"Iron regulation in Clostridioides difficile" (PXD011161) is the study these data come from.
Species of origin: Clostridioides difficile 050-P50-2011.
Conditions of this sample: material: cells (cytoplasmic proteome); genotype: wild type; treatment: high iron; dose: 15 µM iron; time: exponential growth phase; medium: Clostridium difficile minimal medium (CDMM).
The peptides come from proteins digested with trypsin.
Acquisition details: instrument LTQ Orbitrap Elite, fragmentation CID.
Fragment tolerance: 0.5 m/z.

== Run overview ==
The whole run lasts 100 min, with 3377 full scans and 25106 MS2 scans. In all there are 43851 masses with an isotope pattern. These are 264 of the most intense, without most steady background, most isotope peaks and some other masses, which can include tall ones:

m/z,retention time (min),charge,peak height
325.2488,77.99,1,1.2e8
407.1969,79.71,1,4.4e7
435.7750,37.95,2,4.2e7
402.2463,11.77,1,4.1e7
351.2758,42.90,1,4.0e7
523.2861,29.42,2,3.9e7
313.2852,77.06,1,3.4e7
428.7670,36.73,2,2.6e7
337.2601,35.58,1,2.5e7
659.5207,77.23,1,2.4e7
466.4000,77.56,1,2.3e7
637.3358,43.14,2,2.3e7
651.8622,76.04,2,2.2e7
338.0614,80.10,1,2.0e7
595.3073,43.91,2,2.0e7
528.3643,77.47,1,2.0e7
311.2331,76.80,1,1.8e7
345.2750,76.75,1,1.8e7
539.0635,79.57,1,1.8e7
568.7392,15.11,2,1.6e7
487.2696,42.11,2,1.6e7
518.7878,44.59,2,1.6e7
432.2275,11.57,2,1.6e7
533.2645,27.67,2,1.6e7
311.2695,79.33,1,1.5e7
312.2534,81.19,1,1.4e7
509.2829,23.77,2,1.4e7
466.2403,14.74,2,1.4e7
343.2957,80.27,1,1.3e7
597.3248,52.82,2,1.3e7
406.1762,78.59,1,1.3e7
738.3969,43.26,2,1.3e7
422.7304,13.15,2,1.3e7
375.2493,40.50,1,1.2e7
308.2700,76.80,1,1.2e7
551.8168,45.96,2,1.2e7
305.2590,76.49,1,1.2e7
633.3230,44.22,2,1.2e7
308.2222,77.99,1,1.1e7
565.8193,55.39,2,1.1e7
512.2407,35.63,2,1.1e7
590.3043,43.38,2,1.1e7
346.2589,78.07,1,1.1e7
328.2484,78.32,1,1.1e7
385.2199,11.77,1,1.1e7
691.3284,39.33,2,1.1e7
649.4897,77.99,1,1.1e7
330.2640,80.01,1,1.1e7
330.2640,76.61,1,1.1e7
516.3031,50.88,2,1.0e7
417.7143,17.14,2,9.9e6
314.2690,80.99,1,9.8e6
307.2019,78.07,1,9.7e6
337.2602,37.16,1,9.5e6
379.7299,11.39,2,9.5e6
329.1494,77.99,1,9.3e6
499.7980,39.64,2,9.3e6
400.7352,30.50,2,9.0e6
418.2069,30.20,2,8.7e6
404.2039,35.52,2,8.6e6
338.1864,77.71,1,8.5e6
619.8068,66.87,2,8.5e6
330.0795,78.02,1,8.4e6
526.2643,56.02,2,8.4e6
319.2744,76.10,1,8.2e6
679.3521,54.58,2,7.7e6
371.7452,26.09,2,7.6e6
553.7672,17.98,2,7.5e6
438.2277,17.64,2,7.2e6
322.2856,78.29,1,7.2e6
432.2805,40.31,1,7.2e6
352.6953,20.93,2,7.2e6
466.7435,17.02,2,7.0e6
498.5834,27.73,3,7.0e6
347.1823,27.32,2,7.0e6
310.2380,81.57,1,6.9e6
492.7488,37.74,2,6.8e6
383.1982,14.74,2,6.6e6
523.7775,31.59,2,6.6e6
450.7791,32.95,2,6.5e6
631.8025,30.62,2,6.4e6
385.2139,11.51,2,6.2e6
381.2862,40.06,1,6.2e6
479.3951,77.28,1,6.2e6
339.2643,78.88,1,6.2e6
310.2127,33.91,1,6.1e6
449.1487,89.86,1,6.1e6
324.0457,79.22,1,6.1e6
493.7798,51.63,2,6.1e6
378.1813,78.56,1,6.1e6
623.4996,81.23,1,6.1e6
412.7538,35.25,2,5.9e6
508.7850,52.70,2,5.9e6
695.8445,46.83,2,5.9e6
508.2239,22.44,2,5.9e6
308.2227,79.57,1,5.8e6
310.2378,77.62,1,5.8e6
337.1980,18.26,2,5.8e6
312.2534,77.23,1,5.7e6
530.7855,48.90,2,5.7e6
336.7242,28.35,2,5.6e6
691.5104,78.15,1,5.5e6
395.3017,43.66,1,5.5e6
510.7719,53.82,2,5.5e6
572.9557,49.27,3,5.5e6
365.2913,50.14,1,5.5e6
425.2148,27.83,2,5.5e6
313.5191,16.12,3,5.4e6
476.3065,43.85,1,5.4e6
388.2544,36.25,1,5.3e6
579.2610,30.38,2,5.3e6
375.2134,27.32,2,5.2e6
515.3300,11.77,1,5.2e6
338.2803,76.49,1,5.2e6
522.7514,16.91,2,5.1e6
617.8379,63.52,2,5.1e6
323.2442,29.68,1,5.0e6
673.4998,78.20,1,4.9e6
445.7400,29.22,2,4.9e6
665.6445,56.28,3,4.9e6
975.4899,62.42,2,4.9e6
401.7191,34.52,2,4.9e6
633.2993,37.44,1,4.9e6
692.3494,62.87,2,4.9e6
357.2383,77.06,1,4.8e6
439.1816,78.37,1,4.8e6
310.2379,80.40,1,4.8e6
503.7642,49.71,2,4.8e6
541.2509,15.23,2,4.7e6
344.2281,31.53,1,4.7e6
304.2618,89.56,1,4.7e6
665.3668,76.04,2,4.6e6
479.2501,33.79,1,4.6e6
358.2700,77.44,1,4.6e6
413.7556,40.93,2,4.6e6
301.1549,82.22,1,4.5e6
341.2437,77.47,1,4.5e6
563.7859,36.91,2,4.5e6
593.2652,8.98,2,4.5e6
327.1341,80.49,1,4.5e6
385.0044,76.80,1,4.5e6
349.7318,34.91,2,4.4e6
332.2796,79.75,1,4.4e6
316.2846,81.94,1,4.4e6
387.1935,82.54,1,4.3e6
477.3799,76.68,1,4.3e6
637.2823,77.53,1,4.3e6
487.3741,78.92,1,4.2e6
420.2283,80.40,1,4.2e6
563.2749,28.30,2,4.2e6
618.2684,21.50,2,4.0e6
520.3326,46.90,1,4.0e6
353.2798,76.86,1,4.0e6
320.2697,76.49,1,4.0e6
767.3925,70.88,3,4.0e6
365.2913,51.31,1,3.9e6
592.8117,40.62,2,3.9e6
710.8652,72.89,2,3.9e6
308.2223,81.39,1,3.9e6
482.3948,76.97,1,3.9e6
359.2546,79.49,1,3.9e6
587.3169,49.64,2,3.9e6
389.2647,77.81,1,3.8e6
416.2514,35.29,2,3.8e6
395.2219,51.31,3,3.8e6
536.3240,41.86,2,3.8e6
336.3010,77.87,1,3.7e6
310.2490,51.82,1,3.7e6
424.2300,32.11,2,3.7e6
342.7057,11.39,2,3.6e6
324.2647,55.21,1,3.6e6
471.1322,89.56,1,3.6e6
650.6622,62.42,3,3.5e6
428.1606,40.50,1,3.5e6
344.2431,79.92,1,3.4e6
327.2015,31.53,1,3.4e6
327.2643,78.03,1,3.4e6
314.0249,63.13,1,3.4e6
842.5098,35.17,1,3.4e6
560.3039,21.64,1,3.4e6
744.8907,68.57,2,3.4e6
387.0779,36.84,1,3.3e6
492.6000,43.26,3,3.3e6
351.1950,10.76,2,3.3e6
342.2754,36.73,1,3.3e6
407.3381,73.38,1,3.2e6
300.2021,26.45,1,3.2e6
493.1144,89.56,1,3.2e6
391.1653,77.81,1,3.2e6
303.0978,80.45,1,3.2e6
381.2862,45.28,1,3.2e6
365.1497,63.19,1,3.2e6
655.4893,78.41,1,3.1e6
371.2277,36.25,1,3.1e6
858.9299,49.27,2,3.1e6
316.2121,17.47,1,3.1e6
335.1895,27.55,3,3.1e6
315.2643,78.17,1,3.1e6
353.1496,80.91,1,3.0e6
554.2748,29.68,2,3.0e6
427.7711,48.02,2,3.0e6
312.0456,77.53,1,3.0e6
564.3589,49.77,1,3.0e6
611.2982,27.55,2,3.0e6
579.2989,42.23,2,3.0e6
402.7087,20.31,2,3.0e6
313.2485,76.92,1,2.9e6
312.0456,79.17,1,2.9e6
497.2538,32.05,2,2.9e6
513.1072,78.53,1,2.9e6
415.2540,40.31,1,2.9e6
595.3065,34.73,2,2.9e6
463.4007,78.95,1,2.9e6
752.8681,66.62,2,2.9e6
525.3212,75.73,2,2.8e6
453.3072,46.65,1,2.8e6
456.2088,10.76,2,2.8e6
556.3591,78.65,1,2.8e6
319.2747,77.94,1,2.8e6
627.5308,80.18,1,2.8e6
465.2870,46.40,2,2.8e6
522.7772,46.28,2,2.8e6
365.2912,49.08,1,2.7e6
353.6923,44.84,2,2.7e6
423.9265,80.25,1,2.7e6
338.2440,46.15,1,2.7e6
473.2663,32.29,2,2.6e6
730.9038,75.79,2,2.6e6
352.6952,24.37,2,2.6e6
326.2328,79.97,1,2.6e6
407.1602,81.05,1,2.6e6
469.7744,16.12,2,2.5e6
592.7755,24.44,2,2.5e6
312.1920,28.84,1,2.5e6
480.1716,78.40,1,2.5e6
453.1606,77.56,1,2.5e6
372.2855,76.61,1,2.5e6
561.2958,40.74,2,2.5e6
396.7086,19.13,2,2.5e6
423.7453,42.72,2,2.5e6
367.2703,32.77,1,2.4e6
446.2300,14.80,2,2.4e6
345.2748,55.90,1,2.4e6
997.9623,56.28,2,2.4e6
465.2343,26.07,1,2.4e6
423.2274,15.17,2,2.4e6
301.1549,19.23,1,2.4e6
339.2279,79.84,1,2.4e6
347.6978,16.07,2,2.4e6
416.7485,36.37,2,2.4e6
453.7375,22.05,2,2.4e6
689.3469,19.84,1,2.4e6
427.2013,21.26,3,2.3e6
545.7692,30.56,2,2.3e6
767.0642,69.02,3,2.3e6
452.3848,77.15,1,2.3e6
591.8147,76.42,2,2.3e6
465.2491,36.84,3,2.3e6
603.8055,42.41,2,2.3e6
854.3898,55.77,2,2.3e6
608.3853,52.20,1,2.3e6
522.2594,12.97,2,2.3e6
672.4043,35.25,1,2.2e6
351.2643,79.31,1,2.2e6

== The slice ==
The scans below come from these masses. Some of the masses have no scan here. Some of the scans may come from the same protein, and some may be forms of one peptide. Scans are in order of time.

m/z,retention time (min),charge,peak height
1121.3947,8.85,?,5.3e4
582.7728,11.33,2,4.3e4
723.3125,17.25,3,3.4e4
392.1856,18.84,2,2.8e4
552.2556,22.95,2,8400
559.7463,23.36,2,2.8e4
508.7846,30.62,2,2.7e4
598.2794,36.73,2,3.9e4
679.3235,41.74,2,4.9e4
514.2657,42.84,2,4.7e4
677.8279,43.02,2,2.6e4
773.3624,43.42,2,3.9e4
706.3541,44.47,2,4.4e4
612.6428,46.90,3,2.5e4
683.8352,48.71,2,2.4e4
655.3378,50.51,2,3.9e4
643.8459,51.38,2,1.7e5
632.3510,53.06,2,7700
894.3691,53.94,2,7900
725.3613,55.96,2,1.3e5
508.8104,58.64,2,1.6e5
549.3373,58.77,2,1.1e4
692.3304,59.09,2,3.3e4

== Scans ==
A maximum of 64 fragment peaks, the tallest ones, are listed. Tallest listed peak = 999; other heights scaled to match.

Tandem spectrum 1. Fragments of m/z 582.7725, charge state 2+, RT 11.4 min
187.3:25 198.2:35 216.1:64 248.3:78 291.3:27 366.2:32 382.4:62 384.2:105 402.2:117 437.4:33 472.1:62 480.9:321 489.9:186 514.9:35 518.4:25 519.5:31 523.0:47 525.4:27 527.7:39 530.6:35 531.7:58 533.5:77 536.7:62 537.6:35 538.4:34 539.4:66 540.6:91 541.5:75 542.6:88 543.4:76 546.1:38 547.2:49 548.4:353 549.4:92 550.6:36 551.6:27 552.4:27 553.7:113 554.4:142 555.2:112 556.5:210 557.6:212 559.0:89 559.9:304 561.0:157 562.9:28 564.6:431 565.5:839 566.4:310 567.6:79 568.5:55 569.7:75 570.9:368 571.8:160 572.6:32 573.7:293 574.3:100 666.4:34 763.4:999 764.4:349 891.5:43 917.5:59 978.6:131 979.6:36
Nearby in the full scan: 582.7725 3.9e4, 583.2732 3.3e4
Matches:
1. VSSQPSSEDTK (prob. 0.99)
Protein: Penicillin-binding protein 1A (BN1095_480013, A0A069A6Z7)
Peaks accounted for: 248.3 (y2 +TK), 666.4 (y6), 763.4 (y7 +P), 891.5 (y8 +Q), 978.6 (y9 +S), 489.9 (y9^2), 533.5 (y10^2 +S), 187.3 (b2 +VS), 402.2 (b4 +SQ), 917.5 (b9), 384.2 (b4-18), 573.7 (precursor-18^2), 764.4 (y7 isotope), 979.6 (y9 isotope)

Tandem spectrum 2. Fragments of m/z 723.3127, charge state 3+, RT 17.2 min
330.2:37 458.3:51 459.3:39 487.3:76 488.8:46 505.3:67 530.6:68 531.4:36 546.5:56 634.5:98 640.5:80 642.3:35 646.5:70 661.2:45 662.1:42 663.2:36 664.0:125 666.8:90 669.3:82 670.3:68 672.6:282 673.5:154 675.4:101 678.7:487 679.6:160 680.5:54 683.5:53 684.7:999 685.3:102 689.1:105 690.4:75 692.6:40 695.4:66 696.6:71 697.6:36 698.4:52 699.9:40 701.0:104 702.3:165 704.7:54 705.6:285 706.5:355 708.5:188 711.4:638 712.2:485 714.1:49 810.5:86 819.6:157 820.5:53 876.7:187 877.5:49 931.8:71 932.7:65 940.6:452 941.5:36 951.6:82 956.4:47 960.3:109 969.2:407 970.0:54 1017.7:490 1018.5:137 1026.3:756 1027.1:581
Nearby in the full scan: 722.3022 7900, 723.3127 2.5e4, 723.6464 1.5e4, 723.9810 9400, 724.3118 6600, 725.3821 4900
Matches:
1. EKTGTDENTDSKDSENQGNV (prob. 0.75)
2. something else (prob. 0.25)
Protein: Cell shape-determining protein (SAMEA1402399_01051, A0AB74Q9I9), if the peptide is right
Peaks accounted for: 531.4 (y5), 711.4 (b13^2), 819.6 (b15^2 +SE), 940.6 (b17^2 +NQ), 969.2 (b18^2 +G), 1026.3 (b19^2 +N), 684.7 (b19^3), 642.3 (y6-18), 702.3 (b13-18^2), 810.5 (b15-18^2), 876.7 (b16^2 or y16^2)

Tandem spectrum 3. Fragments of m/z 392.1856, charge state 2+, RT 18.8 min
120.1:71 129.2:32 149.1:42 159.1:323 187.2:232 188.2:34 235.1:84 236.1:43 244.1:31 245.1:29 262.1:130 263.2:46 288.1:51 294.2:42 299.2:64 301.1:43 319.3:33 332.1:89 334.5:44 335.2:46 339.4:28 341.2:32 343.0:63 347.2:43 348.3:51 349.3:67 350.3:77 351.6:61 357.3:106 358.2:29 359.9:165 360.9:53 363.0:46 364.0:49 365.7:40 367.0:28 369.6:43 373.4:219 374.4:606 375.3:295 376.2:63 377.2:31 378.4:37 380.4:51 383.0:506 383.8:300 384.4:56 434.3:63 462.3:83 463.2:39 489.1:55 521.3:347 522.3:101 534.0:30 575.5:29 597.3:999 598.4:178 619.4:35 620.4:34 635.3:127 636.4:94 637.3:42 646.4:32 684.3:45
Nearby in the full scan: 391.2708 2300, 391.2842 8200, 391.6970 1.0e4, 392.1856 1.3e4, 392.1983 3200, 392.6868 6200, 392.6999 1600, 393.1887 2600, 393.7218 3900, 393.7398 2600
Matches:
1. SVYDGSR (prob. 0.75)
2. something else (prob. 0.25)
Protein: ABC transporter permease (SAMEA1402399_02619, A0AB74QD09), if the peptide is right
Peaks accounted for: 262.1 (y2 +SR), 319.3 (y3 +G), 434.3 (y4 +D), 597.3 (y5 +Y), 187.2 (b2 +SV), 350.3 (b3 +Y), 522.3 (b5 +DG), 332.1 (b3-18), 159.1 (a2), 383.0 (precursor-18^2), 598.4 (y5 isotope)

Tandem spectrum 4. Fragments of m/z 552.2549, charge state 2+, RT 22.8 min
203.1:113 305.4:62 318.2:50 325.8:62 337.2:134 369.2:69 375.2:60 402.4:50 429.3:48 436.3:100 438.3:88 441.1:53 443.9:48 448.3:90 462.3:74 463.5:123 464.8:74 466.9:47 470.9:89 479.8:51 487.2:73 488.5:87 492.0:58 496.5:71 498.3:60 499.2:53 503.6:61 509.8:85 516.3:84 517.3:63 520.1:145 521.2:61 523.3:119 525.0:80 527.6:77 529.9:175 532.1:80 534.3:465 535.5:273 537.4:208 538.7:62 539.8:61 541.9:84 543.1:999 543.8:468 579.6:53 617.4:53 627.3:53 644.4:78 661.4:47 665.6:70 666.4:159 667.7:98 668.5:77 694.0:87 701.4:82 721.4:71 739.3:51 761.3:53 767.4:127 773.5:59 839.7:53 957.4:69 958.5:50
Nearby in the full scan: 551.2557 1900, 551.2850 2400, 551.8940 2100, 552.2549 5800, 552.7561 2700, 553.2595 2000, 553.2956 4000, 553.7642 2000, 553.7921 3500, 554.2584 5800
Matches:
1. [Gln->pyro-Glu]-QPGATETAAM[Oxidation]K (prob. 0.99)
Protein: Cell shape-determining protein (SAMEA1402399_01051, A0AB74Q9I9)
Peaks accounted for: 436.3 (y4), 537.4 (y5 +T), 666.4 (y6 +E), 767.4 (y7 +T), 448.3 (y9^2 +GA), 337.2 (b4), 438.3 (b5 +T), 957.4 (b10), 721.4 (b8-18), 543.1 (precursor-18^2), 958.5 (b10 isotope)

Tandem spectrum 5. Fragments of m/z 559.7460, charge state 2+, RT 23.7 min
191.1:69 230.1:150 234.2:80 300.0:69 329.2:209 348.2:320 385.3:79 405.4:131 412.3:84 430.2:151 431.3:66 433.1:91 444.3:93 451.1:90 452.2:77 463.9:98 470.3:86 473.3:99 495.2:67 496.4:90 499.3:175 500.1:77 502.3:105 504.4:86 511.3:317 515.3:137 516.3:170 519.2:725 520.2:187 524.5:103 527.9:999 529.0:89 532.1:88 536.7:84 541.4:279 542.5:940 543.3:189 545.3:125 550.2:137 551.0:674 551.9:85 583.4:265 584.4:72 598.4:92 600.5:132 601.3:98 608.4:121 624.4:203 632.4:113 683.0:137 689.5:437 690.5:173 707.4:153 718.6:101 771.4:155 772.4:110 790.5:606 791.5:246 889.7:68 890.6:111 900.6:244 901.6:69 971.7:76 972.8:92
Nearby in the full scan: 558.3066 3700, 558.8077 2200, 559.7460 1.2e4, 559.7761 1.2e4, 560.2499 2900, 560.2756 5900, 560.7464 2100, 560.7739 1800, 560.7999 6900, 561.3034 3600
Matches:
1. M[Oxidation]AEM[Oxidation]LYNSK (prob. 0.99)
Protein: L-2-amino-thiazoline-4-carboxylic acid hydrolase (KRQ00_001502, A0A9P3YQM8)
Peaks accounted for: 234.2 (y2 +SK), 511.3 (y4 +YN), 624.4 (y5 +L), 900.6 (y7 +EM[Oxidation]), 971.7 (y8 +A), 495.2 (b4), 608.4 (b5 +L), 191.1 (a2), 348.2 (y3 or b3), 771.4 (y6 or b6), 551.0 (precursor-18^2), 901.6 (y7 isotope)

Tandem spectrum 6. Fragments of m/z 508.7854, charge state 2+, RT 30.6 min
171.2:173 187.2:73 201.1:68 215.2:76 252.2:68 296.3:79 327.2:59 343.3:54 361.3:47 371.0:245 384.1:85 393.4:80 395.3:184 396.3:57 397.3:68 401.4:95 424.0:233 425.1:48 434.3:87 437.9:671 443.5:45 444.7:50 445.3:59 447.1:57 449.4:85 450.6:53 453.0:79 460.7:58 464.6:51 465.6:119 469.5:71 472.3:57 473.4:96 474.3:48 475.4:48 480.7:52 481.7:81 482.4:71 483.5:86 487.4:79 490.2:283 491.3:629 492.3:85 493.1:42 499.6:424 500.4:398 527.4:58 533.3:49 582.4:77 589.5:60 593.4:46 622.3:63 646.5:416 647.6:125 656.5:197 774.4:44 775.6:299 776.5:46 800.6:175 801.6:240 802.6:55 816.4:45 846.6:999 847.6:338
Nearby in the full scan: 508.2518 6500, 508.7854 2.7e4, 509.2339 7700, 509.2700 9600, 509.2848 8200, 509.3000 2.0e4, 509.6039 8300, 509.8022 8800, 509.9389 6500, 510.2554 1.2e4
Matches:
1. AVAEGVETIK (prob. 0.99)
Protein: EAL domain-containing protein (KRQ00_001646, A0A9P4D9G5)
Peaks accounted for: 361.3 (y3 +TIK), 490.2 (y4 +E), 589.5 (y5 +V), 646.5 (y6 +G), 775.6 (y7 +E), 846.6 (y8 +A), 424.0 (y8^2), 171.2 (b2 +AV), 371.0 (b4 +AE), 527.4 (b6 +GV), 656.5 (b7 +E), 472.3 (y4-18), 473.4 (y9^2 or y4-17), 499.6 (precursor-18^2), 647.6 (y6 isotope), 776.5 (y7 isotope), 847.6 (y8 isotope)

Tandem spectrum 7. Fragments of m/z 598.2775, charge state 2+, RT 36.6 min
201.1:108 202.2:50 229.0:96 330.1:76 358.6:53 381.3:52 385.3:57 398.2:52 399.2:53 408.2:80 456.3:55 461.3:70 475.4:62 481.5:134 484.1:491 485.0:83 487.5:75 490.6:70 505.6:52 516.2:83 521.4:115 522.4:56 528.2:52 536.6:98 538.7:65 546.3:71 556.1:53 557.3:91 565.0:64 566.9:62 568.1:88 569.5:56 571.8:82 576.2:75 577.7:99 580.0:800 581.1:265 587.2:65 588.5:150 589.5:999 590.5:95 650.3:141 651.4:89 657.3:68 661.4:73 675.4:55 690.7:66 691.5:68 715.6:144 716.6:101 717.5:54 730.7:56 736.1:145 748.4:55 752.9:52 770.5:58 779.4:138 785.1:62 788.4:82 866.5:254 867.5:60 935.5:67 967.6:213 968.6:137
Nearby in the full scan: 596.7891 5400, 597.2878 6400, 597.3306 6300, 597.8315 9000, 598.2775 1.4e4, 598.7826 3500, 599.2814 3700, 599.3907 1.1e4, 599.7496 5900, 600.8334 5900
Matches:
1. DLTSEELM[Oxidation]NK (prob. 0.99)
Protein: Large ribosomal subunit protein uL29 (rpmC, Q18CG9)
Peaks accounted for: 408.2 (y3 +M[Oxidation]NK), 521.4 (y4 +L), 650.3 (y5 +E), 779.4 (y6 +E), 866.5 (y7 +S), 967.6 (y8 +T), 484.1 (y8^2), 330.1 (b3 +DLT), 546.3 (b5 +SE), 675.4 (b6 +E), 788.4 (b7 +L), 935.5 (b8 +M[Oxidation]), 399.2 (b4-18), 528.2 (b5-18), 657.3 (b6-18), 201.1 (a2), 589.5 (precursor-18^2), 867.5 (y7 isotope), 968.6 (y8 isotope)

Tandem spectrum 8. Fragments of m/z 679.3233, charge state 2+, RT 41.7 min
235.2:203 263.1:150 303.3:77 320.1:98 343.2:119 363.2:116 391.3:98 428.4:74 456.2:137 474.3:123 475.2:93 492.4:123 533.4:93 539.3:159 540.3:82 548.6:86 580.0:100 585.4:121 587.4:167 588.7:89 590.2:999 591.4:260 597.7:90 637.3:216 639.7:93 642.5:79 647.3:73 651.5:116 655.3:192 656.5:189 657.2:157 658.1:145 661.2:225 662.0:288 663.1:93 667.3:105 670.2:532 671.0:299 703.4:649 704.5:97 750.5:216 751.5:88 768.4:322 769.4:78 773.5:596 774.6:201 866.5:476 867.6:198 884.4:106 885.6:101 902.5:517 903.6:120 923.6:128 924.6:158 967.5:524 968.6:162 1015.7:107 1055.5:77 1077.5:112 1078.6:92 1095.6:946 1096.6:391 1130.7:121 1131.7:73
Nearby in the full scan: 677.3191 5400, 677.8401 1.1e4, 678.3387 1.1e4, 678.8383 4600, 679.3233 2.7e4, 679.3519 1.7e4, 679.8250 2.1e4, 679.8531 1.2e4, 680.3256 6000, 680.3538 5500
Matches:
1. YVGATYIGDDAGR (prob. 0.99)
Protein: Penicillin-binding protein 1A (BN1095_480013, A0A069A6Z7)
Peaks accounted for: 303.3 (y3 +AGR), 590.2 (y6 +GDD), 703.4 (y7 +I), 866.5 (y8 +Y), 967.5 (y9 +T), 1095.6 (y11 +GA), 263.1 (b2 +YV), 320.1 (b3 +G), 391.3 (b4 +A), 492.4 (b5 +T), 655.3 (b6 +Y), 768.4 (b7 +I), 1055.5 (b10 +GDD), 1077.5 (y11-18), 474.3 (b5-18), 637.3 (b6-18), 235.2 (a2), 363.2 (a4), 670.2 (precursor-18^2), 591.4 (y6 isotope), 704.5 (y7 isotope), 769.4 (b7 isotope), 867.6 (y8 isotope), 968.6 (y9 isotope), 1078.6 (y11-18 isotope), 1096.6 (y11 isotope)

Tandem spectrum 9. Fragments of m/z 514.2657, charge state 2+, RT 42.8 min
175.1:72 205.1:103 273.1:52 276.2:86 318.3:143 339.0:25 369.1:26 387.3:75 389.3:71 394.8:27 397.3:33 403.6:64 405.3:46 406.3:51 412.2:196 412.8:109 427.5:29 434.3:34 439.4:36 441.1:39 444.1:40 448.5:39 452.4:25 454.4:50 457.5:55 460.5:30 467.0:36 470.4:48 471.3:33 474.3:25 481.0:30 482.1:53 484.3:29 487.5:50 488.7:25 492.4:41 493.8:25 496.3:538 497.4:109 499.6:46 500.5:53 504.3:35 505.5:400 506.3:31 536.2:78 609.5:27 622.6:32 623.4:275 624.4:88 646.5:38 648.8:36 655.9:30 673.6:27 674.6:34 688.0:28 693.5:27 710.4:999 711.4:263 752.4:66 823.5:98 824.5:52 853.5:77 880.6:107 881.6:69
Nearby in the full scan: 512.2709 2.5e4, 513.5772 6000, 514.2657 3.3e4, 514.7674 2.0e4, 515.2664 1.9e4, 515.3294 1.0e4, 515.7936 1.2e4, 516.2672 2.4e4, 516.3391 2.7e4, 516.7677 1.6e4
Matches:
1. FGISSM[Oxidation]ITR (prob. 0.99)
Protein: ABC transporter ATP-binding protein (KRQ00_002438, A0A9Q9QQ79)
Peaks accounted for: 175.1 (y1 +R), 276.2 (y2 +T), 389.3 (y3 +I), 623.4 (y5 +SM[Oxidation]), 710.4 (y6 +S), 823.5 (y7 +I), 412.2 (y7^2), 880.6 (y8 +G), 205.1 (b2 +FG), 318.3 (b3 +I), 405.3 (b4 +S), 492.4 (b5 +S), 752.4 (b7 +M[Oxidation]I), 853.5 (b8 +T), 387.3 (b4-18), 474.3 (b5-18), 505.5 (precursor-18^2), 624.4 (y5 isotope), 711.4 (y6 isotope), 824.5 (y7 isotope), 881.6 (y8 isotope)

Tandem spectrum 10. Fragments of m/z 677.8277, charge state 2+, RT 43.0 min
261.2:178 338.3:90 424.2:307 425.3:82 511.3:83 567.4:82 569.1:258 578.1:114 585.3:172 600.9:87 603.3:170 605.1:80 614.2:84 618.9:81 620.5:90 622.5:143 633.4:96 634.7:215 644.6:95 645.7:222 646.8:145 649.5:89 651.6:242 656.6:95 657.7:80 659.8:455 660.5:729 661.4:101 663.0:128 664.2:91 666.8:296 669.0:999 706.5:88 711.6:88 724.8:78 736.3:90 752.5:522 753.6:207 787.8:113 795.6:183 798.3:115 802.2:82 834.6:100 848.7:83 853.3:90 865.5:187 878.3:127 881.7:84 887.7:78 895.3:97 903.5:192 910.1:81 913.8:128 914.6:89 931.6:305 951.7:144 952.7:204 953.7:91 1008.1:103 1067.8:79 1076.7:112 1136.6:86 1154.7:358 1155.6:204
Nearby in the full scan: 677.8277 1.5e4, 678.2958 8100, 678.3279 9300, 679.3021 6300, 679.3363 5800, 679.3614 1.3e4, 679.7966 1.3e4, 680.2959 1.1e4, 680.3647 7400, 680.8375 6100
Matches:
1. AESDSLTNIYNK (prob. 0.99)
Protein: Diguanylate cyclase (KRQ00_003199, A0A9P3U1P9)
Peaks accounted for: 261.2 (y2 +NK), 424.2 (y3 +Y), 651.6 (y5 +NI), 752.5 (y6 +T), 865.5 (y7 +L), 952.7 (y8 +S), 1067.8 (y9 +D), 1154.7 (y10 +S), 578.1 (y10^2), 603.3 (b6), 931.6 (b9 +TNI), 1136.6 (y10-18), 585.3 (b6-18), 914.6 (b9-17), 1076.7 (b10-18), 633.4 (y5-18 or y11-18^2), 669.0 (precursor-18^2), 425.3 (y3 isotope), 753.6 (y6 isotope), 953.7 (y8 isotope), 1155.6 (y10 isotope)

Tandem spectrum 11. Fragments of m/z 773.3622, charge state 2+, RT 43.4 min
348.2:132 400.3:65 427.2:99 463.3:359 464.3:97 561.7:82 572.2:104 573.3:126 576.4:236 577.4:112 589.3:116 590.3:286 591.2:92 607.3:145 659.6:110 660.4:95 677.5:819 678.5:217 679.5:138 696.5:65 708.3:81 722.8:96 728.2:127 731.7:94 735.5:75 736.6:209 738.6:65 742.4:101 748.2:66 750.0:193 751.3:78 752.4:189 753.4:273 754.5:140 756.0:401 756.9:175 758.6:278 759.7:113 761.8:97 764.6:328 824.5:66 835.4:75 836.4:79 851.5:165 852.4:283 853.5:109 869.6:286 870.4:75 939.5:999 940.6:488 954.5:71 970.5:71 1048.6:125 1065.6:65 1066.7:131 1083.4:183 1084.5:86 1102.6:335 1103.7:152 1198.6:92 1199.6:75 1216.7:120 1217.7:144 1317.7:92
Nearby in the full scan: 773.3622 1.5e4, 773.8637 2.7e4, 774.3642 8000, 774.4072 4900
Matches:
1. GGNTNYYVTLDSNK (prob. 0.99)
Protein: Cell shape-determining protein (SAMEA1402399_01051, A0AB74Q9I9)
Peaks accounted for: 348.2 (y3 +SNK), 463.3 (y4 +D), 576.4 (y5 +L), 677.5 (y6 +T), 939.5 (y8 +YV), 1102.6 (y9 +Y), 1216.7 (y10 +N), 1317.7 (y11 +T), 659.6 (y11^2), 607.3 (b6), 869.6 (b8 +YV), 970.5 (b9 +T), 1198.6 (b11 +LD), 427.2 (b5-17), 589.3 (b6-18), 590.3 (b6-17), 752.4 (b7-18), 753.4 (b7-17), 852.4 (b8-17), 1065.6 (b10-18), 764.6 (precursor-18^2), 464.3 (y4 isotope), 577.4 (y5 isotope), 591.2 (b6-17 isotope), 678.5 (y6 isotope), 754.5 (b7-17 isotope), 853.5 (b8-17 isotope), 870.4 (b8 isotope), 940.6 (y8 isotope), 1103.7 (y9 isotope)

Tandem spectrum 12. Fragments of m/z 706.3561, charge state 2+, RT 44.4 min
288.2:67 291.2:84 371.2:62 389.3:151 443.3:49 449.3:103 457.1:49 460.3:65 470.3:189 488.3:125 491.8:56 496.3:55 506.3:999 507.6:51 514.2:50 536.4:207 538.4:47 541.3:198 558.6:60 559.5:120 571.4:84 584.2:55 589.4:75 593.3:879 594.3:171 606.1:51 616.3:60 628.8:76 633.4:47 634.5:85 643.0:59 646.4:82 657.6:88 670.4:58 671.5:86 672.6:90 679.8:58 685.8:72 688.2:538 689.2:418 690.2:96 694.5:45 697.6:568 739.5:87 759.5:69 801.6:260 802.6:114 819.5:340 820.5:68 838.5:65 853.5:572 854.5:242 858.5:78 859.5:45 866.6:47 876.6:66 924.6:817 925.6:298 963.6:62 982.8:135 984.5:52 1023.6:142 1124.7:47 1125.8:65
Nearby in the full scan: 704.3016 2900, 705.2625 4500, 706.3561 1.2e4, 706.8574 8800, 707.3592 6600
Matches:
1. TGETVAFIGSTGSGK (prob. 0.99)
Protein: ABC transporter ATP-binding protein (KRQ00_002438, A0A9Q9QQ79)
Peaks accounted for: 291.2 (y3 +SGK), 449.3 (y5 +TG), 536.4 (y6 +S), 593.3 (y7 +G), 853.5 (y9 +FI), 924.6 (y10 +A), 1023.6 (y11 +V), 1124.7 (y12 +T), 288.2 (b3 +TGE), 389.3 (b4 +T), 488.3 (b5 +V), 559.5 (b6 +A), 819.5 (b8 +FI), 876.6 (b9 +G), 963.6 (b10 +S), 371.2 (b4-18), 470.3 (b5-18), 541.3 (b6-18), 801.6 (b8-18), 858.5 (b9-18), 460.3 (a5), 697.6 (precursor-18^2), 594.3 (y7 isotope), 802.6 (b8-18 isotope), 820.5 (b8 isotope), 854.5 (y9 isotope), 859.5 (b9-18 isotope), 925.6 (y10 isotope)

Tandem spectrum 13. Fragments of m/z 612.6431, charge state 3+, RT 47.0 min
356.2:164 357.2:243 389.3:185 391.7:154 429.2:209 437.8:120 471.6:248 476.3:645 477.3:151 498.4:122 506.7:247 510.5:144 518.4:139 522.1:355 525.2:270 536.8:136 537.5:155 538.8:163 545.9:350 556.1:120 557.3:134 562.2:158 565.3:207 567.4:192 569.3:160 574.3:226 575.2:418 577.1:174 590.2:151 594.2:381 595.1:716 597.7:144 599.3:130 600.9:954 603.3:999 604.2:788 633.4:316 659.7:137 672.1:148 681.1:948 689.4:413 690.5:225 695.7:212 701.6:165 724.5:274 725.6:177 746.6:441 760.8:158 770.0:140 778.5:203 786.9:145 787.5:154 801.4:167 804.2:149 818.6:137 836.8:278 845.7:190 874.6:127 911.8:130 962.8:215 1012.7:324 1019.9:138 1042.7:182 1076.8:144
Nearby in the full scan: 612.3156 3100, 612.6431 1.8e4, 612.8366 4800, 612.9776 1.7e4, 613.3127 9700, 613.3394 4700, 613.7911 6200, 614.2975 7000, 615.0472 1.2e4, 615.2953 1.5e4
Matches:
1. KFDELISEGGANVSGGQK (prob. 0.99)
Protein: ABC transporter ATP-binding protein (KRQ00_002438, A0A9Q9QQ79)
Peaks accounted for: 389.3 (y4), 476.3 (y5 +S), 575.2 (y6 +V), 689.4 (y7 +N), 874.6 (y10 +GGA), 437.8 (y10^2), 545.9 (y12^2 +SE), 633.4 (b5), 746.6 (b6 +I), 510.5 (b9^2 +SEG), 1076.8 (b10 +G), 538.8 (b10^2), 574.3 (b11^2 +A), 681.1 (b13^2 +NV), 724.5 (b14^2 +S), 845.7 (b17^2 or y17-18^2), 477.3 (y5 isotope), 690.5 (y7 isotope)

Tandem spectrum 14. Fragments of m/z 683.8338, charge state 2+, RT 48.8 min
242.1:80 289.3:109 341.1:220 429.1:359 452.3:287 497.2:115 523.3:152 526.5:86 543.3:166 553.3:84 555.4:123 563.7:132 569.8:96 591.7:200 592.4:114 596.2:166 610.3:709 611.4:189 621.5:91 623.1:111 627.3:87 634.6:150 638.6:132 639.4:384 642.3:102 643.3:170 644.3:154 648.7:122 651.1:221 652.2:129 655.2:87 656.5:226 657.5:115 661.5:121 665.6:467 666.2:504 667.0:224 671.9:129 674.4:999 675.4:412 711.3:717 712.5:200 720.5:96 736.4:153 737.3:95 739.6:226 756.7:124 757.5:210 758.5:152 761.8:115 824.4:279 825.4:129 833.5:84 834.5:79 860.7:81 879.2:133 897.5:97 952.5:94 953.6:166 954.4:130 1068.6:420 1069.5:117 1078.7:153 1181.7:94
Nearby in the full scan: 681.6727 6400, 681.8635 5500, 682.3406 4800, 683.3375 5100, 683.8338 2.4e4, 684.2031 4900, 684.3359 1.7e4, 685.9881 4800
Matches:
1. ANIDELTSAYNR (prob. 0.99)
Protein: Putative diguanylate cyclase YedQ (yedQ, A0A6N3EGJ3)
Peaks accounted for: 289.3 (y2 +NR), 452.3 (y3 +Y), 523.3 (y4 +A), 610.3 (y5 +S), 711.3 (y6 +T), 824.4 (y7 +L), 953.6 (y8 +E), 1068.6 (y9 +D), 1181.7 (y10 +I), 543.3 (b5), 656.5 (b6 +L), 757.5 (b7 +T), 1078.7 (b10 +SAY), 897.5 (b9-18), 639.4 (b6-17 or y11-18^2), 674.4 (precursor-18^2), 611.4 (y5 isotope), 657.5 (b6 isotope), 712.5 (y6 isotope), 825.4 (y7 isotope), 1069.5 (y9 isotope)

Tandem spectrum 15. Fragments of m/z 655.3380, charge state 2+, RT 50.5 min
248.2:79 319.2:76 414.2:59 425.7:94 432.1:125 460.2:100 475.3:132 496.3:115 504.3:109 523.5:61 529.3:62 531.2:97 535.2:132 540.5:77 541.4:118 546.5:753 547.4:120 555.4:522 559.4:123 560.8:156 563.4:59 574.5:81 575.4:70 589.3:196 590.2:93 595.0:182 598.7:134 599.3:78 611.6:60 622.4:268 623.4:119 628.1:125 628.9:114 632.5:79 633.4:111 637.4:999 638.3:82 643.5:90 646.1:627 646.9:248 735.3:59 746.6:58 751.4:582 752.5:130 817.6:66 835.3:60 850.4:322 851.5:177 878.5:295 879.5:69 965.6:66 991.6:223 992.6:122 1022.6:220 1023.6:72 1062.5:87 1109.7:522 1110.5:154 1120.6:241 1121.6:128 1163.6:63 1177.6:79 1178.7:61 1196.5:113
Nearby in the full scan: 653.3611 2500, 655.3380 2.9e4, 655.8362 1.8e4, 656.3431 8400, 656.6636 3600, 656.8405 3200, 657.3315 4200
Matches:
1. LSSGDVEFNITK (prob. 0.99)
Protein: histidine kinase (walK_2, A0AB74R630)
Peaks accounted for: 248.2 (y2 +TK), 475.3 (y4 +NI), 622.4 (y5 +F), 751.4 (y6 +E), 850.4 (y7 +V), 425.7 (y7^2), 965.6 (y8 +D), 1022.6 (y9 +G), 1109.7 (y10 +S), 555.4 (y10^2), 1196.5 (y11 +S), 598.7 (y11^2), 460.2 (b5), 559.4 (b6 +V), 835.3 (b8 +EF), 1062.5 (b10 +NI), 1163.6 (b11 +T), 546.5 (y10-18^2), 432.1 (a5), 646.1 (precursor-18^2), 623.4 (y5 isotope), 752.5 (y6 isotope), 851.5 (y7 isotope), 1023.6 (y9 isotope), 1110.5 (y10 isotope)

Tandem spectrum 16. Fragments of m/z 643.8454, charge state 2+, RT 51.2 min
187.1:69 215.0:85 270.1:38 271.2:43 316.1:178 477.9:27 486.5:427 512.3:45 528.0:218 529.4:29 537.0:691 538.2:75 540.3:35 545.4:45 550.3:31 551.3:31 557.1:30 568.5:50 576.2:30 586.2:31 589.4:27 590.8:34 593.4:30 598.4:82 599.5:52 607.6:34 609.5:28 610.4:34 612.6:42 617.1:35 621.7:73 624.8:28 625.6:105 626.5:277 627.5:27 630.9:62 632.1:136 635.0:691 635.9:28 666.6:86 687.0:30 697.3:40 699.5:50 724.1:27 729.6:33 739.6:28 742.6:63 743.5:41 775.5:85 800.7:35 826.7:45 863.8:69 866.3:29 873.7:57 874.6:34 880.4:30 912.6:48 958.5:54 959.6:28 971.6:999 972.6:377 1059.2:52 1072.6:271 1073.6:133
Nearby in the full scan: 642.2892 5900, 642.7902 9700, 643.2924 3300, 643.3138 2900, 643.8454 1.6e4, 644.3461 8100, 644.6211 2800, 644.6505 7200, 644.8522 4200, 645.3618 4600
Matches:
1. DVTPVTEAVLDK (prob. 0.99)
Protein: Penicillin-binding protein 1A (BN1095_480013, A0A069A6Z7)
Peaks accounted for: 545.4 (y5), 775.5 (y7 +TE), 971.6 (y9 +PV), 486.5 (y9^2), 1072.6 (y10 +T), 537.0 (y10^2), 215.0 (b2 +DV), 316.1 (b3 +T), 512.3 (b5 +PV), 742.6 (b7 +TE), 912.6 (b9 +AV), 528.0 (y10-18^2), 187.1 (a2), 635.0 (precursor-18^2), 972.6 (y9 isotope), 1073.6 (y10 isotope)

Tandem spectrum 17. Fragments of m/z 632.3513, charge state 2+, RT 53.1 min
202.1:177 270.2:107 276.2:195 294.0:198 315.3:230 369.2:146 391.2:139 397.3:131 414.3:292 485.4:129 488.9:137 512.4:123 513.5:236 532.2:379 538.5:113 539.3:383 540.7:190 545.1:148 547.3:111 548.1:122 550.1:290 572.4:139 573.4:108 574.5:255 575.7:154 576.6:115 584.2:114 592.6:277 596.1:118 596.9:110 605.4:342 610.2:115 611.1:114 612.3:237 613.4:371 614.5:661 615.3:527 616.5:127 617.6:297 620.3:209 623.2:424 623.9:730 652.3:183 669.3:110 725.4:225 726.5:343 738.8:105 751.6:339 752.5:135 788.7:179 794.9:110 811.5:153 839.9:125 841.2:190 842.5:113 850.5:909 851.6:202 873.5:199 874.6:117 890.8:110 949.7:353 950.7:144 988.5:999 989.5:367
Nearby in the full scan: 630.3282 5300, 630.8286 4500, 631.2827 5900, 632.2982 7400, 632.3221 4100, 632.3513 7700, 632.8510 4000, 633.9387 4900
Matches:
1. SNLVVVINYDK (prob. 0.99)
Protein: Hydrolase (BN1095_340189, A0A069A850)
Peaks accounted for: 539.3 (y4), 652.3 (y5 +I), 751.6 (y6 +V), 850.5 (y7 +V), 949.7 (y8 +V), 532.2 (y9^2 +L), 202.1 (b2 +SN), 315.3 (b3 +L), 414.3 (b4 +V), 513.5 (b5 +V), 612.3 (b6 +V), 725.4 (b7 +I), 397.3 (b4-17), 623.2 (precursor-18^2), 752.5 (y6 isotope), 851.6 (y7 isotope), 950.7 (y8 isotope)

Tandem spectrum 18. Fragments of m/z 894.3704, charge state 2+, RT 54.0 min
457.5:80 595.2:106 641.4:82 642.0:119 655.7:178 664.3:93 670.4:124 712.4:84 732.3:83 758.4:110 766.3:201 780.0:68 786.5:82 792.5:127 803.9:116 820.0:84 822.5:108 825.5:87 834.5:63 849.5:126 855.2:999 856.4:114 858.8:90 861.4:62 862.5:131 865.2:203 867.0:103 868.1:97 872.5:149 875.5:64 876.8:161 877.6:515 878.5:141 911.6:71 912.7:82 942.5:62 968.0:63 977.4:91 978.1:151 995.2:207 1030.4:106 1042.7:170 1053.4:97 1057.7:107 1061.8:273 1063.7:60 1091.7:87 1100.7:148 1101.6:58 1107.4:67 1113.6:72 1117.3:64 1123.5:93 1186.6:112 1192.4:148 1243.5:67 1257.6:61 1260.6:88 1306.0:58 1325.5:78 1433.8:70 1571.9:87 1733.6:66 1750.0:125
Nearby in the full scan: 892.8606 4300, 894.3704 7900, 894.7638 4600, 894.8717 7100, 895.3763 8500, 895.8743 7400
Matches: no peptide assigned

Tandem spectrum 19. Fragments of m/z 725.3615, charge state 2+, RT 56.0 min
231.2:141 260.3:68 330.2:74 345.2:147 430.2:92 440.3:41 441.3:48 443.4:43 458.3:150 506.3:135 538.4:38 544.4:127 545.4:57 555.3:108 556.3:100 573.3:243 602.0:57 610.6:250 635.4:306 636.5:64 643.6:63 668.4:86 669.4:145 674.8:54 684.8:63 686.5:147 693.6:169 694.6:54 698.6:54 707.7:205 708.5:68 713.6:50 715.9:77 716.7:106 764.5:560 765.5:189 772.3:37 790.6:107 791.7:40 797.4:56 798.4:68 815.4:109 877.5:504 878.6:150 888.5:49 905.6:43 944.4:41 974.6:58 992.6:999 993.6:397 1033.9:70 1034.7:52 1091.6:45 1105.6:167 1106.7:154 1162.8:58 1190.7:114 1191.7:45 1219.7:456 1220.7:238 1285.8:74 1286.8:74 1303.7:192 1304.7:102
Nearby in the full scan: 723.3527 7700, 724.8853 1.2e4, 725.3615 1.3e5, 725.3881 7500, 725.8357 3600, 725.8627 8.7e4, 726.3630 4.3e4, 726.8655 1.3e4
Matches:
1. TENLDLEEM[Oxidation]VLK (prob. 0.99)
Protein: Flagellar protein FliL (fliL, A0AB74R2K3)
Peaks accounted for: 260.3 (y2 +LK), 506.3 (y4 +M[Oxidation]V), 635.4 (y5 +E), 764.5 (y6 +E), 877.5 (y7 +L), 992.6 (y8 +D), 1105.6 (y9 +L), 1219.7 (y10 +N), 610.6 (y10^2), 231.2 (b2 +TE), 345.2 (b3 +N), 458.3 (b4 +L), 573.3 (b5 +D), 686.5 (b6 +L), 815.4 (b7 +E), 944.4 (b8 +E), 1091.6 (b9 +M[Oxidation]), 1190.7 (b10 +V), 1303.7 (b11 +L), 974.6 (y8-18), 544.4 (y9-18^2), 440.3 (b4-18), 441.3 (b4-17), 555.3 (b5-18), 668.4 (b6-18), 669.4 (b6-17), 797.4 (b7-18), 798.4 (b7-17), 1285.8 (b11-18), 430.2 (a4 or y7-18^2), 716.7 (precursor-18^2), 636.5 (y5 isotope), 765.5 (y6 isotope), 878.6 (y7 isotope), 993.6 (y8 isotope), 1191.7 (b10 isotope), 1220.7 (y10 isotope), 1304.7 (b11 isotope)

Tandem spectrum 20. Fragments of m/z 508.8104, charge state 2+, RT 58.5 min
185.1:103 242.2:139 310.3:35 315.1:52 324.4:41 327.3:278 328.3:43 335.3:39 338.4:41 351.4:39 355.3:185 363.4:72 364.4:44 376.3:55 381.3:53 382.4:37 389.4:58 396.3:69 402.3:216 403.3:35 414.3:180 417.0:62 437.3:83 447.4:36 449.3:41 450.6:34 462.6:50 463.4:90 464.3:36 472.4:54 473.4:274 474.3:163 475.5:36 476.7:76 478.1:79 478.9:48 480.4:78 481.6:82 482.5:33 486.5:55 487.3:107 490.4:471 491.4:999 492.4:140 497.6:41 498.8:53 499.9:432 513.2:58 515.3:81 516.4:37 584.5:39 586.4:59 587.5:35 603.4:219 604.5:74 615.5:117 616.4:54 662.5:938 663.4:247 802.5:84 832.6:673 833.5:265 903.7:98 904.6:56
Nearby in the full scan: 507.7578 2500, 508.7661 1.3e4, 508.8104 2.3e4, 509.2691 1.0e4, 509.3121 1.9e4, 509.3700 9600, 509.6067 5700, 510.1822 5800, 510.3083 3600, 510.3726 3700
Matches:
1. IAGLFIPTGK (prob. 0.99)
Protein: Flagellar protein FliL (fliL, A0AB74R2K3)
Peaks accounted for: 402.3 (y4), 515.3 (y5 +I), 662.5 (y6 +F), 832.6 (y8 +GL), 903.7 (y9 +A), 185.1 (b2 +IA), 242.2 (b3 +G), 355.3 (b4 +L), 615.5 (b6 +FI), 327.3 (a4), 499.9 (precursor-18^2), 403.3 (y4 isotope), 516.4 (y5 isotope), 616.4 (b6 isotope), 663.4 (y6 isotope), 833.5 (y8 isotope), 904.6 (y9 isotope)

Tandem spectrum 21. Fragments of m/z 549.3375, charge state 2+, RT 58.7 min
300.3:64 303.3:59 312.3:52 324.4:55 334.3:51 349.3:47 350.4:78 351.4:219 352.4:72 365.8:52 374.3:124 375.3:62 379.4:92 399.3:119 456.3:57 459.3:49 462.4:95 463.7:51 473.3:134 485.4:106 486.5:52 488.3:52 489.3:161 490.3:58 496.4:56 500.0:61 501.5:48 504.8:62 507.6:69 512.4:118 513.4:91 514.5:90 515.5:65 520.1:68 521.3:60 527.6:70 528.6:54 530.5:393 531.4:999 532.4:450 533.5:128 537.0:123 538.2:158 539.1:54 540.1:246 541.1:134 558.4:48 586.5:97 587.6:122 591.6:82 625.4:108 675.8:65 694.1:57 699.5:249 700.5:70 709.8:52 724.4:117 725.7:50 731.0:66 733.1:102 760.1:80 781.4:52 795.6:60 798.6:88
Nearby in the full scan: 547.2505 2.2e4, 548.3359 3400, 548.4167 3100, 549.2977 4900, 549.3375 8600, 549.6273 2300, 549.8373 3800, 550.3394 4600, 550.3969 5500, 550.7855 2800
Matches:
1. DAIVLIVAQR (prob. 0.99)
Protein: ABC transporter ATP-binding protein (KRQ00_002438, A0A9Q9QQ79)
Peaks accounted for: 303.3 (y2 +QR), 374.3 (y3 +A), 473.3 (y4 +V), 586.5 (y5 +I), 699.5 (y6 +L), 798.6 (y7 +V), 300.3 (b3 +DAI), 399.3 (b4 +V), 512.4 (b5 +L), 625.4 (b6 +I), 724.4 (b7 +V), 795.6 (b8 +A), 700.5 (y6 isotope)

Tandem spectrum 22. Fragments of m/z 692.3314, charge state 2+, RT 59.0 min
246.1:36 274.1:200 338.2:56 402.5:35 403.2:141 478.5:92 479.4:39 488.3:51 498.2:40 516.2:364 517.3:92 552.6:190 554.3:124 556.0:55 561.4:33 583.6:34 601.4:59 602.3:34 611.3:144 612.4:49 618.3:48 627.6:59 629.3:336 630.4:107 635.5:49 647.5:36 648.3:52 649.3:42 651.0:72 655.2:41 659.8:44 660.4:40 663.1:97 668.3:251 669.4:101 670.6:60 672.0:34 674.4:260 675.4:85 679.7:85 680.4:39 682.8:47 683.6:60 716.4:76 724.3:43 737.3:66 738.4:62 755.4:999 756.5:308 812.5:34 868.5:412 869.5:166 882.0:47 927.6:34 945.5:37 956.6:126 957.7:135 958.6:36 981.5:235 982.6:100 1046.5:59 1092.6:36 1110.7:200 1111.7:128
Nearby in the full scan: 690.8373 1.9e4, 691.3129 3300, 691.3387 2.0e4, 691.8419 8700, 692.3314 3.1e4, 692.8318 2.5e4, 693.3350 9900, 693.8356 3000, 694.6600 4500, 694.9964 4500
Matches:
1. SWELISNDTYR (prob. 0.99)
Protein: Penicillin-binding protein 1A (BN1095_480013, A0A069A6Z7)
Peaks accounted for: 338.2 (y2 +YR), 554.3 (y4 +DT), 668.3 (y5 +N), 755.4 (y6 +S), 868.5 (y7 +I), 981.5 (y8 +L), 1110.7 (y9 +E), 274.1 (b2 +SW), 403.2 (b3 +E), 516.2 (b4 +L), 629.3 (b5 +I), 716.4 (b6 +S), 945.5 (b8 +ND), 1046.5 (b9 +T), 737.3 (y6-18), 1092.6 (y9-18), 611.3 (b5-18), 812.5 (b7-18), 927.6 (b8-18), 246.1 (a2), 488.3 (a4), 517.3 (b4 isotope), 612.4 (b5-18 isotope), 630.4 (b5 isotope), 669.4 (y5 isotope), 756.5 (y6 isotope), 869.5 (y7 isotope), 982.6 (y8 isotope), 1111.7 (y9 isotope)

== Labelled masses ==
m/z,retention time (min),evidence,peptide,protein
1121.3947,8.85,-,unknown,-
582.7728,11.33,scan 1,VSSQPSSEDTK,Penicillin-binding protein 1A (A0A069A6Z7)
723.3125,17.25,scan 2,EKTGTDENTDSKDSENQGNV (uncertain),"Cell shape-determining protein (A0AB74Q9I9), if the peptide is right"
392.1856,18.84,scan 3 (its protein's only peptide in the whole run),SVYDGSR (uncertain),"ABC transporter permease (A0AB74QD09), if the peptide is right (rests on one peptide)"
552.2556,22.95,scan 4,[Gln->pyro-Glu]-QPGATETAAM[Oxidation]K,Cell shape-determining protein (A0AB74Q9I9)
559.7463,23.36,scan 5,M[Oxidation]AEM[Oxidation]LYNSK,L-2-amino-thiazoline-4-carboxylic acid hydrolase (A0A9P3YQM8)
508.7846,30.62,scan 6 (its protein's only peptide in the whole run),AVAEGVETIK,EAL domain-containing protein (A0A9P4D9G5) (rests on one peptide)
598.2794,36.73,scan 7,DLTSEELM[Oxidation]NK,rpmC
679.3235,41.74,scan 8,YVGATYIGDDAGR,Penicillin-binding protein 1A (A0A069A6Z7)
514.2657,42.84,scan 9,FGISSM[Oxidation]ITR,ABC transporter ATP-binding protein (A0A9Q9QQ79)
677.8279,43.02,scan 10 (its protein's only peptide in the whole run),AESDSLTNIYNK,Diguanylate cyclase (A0A9P3U1P9) (rests on one peptide)
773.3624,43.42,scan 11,GGNTNYYVTLDSNK,Cell shape-determining protein (A0AB74Q9I9)
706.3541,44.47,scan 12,TGETVAFIGSTGSGK,ABC transporter ATP-binding protein (A0A9Q9QQ79)
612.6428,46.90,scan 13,KFDELISEGGANVSGGQK,ABC transporter ATP-binding protein (A0A9Q9QQ79)
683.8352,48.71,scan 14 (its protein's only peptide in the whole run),ANIDELTSAYNR,yedQ (rests on one peptide)
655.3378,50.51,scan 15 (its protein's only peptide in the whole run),LSSGDVEFNITK,histidine kinase (A0AB74R630) (rests on one peptide)
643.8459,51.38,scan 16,DVTPVTEAVLDK,Penicillin-binding protein 1A (A0A069A6Z7)
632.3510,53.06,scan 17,SNLVVVINYDK,Hydrolase (A0A069A850)
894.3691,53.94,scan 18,unknown,-
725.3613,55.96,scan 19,TENLDLEEM[Oxidation]VLK,fliL
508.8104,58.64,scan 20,IAGLFIPTGK,fliL
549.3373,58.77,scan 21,DAIVLIVAQR,ABC transporter ATP-binding protein (A0A9Q9QQ79)
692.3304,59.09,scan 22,SWELISNDTYR,Penicillin-binding protein 1A (A0A069A6Z7)

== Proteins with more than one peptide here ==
- Scans 1, 8, 16 and 22: 4 peptides of Penicillin-binding protein 1A (BN1095_480013, A0A069A6Z7). These scans cover residues 81-92, 306-316, 708-720 and 796-806 of its 897 residues.
- Scans 4 and 11: 2 peptides of Cell shape-determining protein (SAMEA1402399_01051, A0AB74Q9I9). These scans cover residues 369-379 and 479-492 of its 566 residues. Scan 2 may belong here too.
- Scans 9, 12, 13 and 21: 4 peptides of ABC transporter ATP-binding protein (KRQ00_002438, A0A9Q9QQ79). These scans cover residues 107-115, 358-372, 458-475 and 518-527 of its 575 residues.
- Scans 19 and 20: 2 peptides of Flagellar protein FliL (fliL, A0AB74R2K3). These scans cover residues 37-46 and 53-64 of its 147 residues.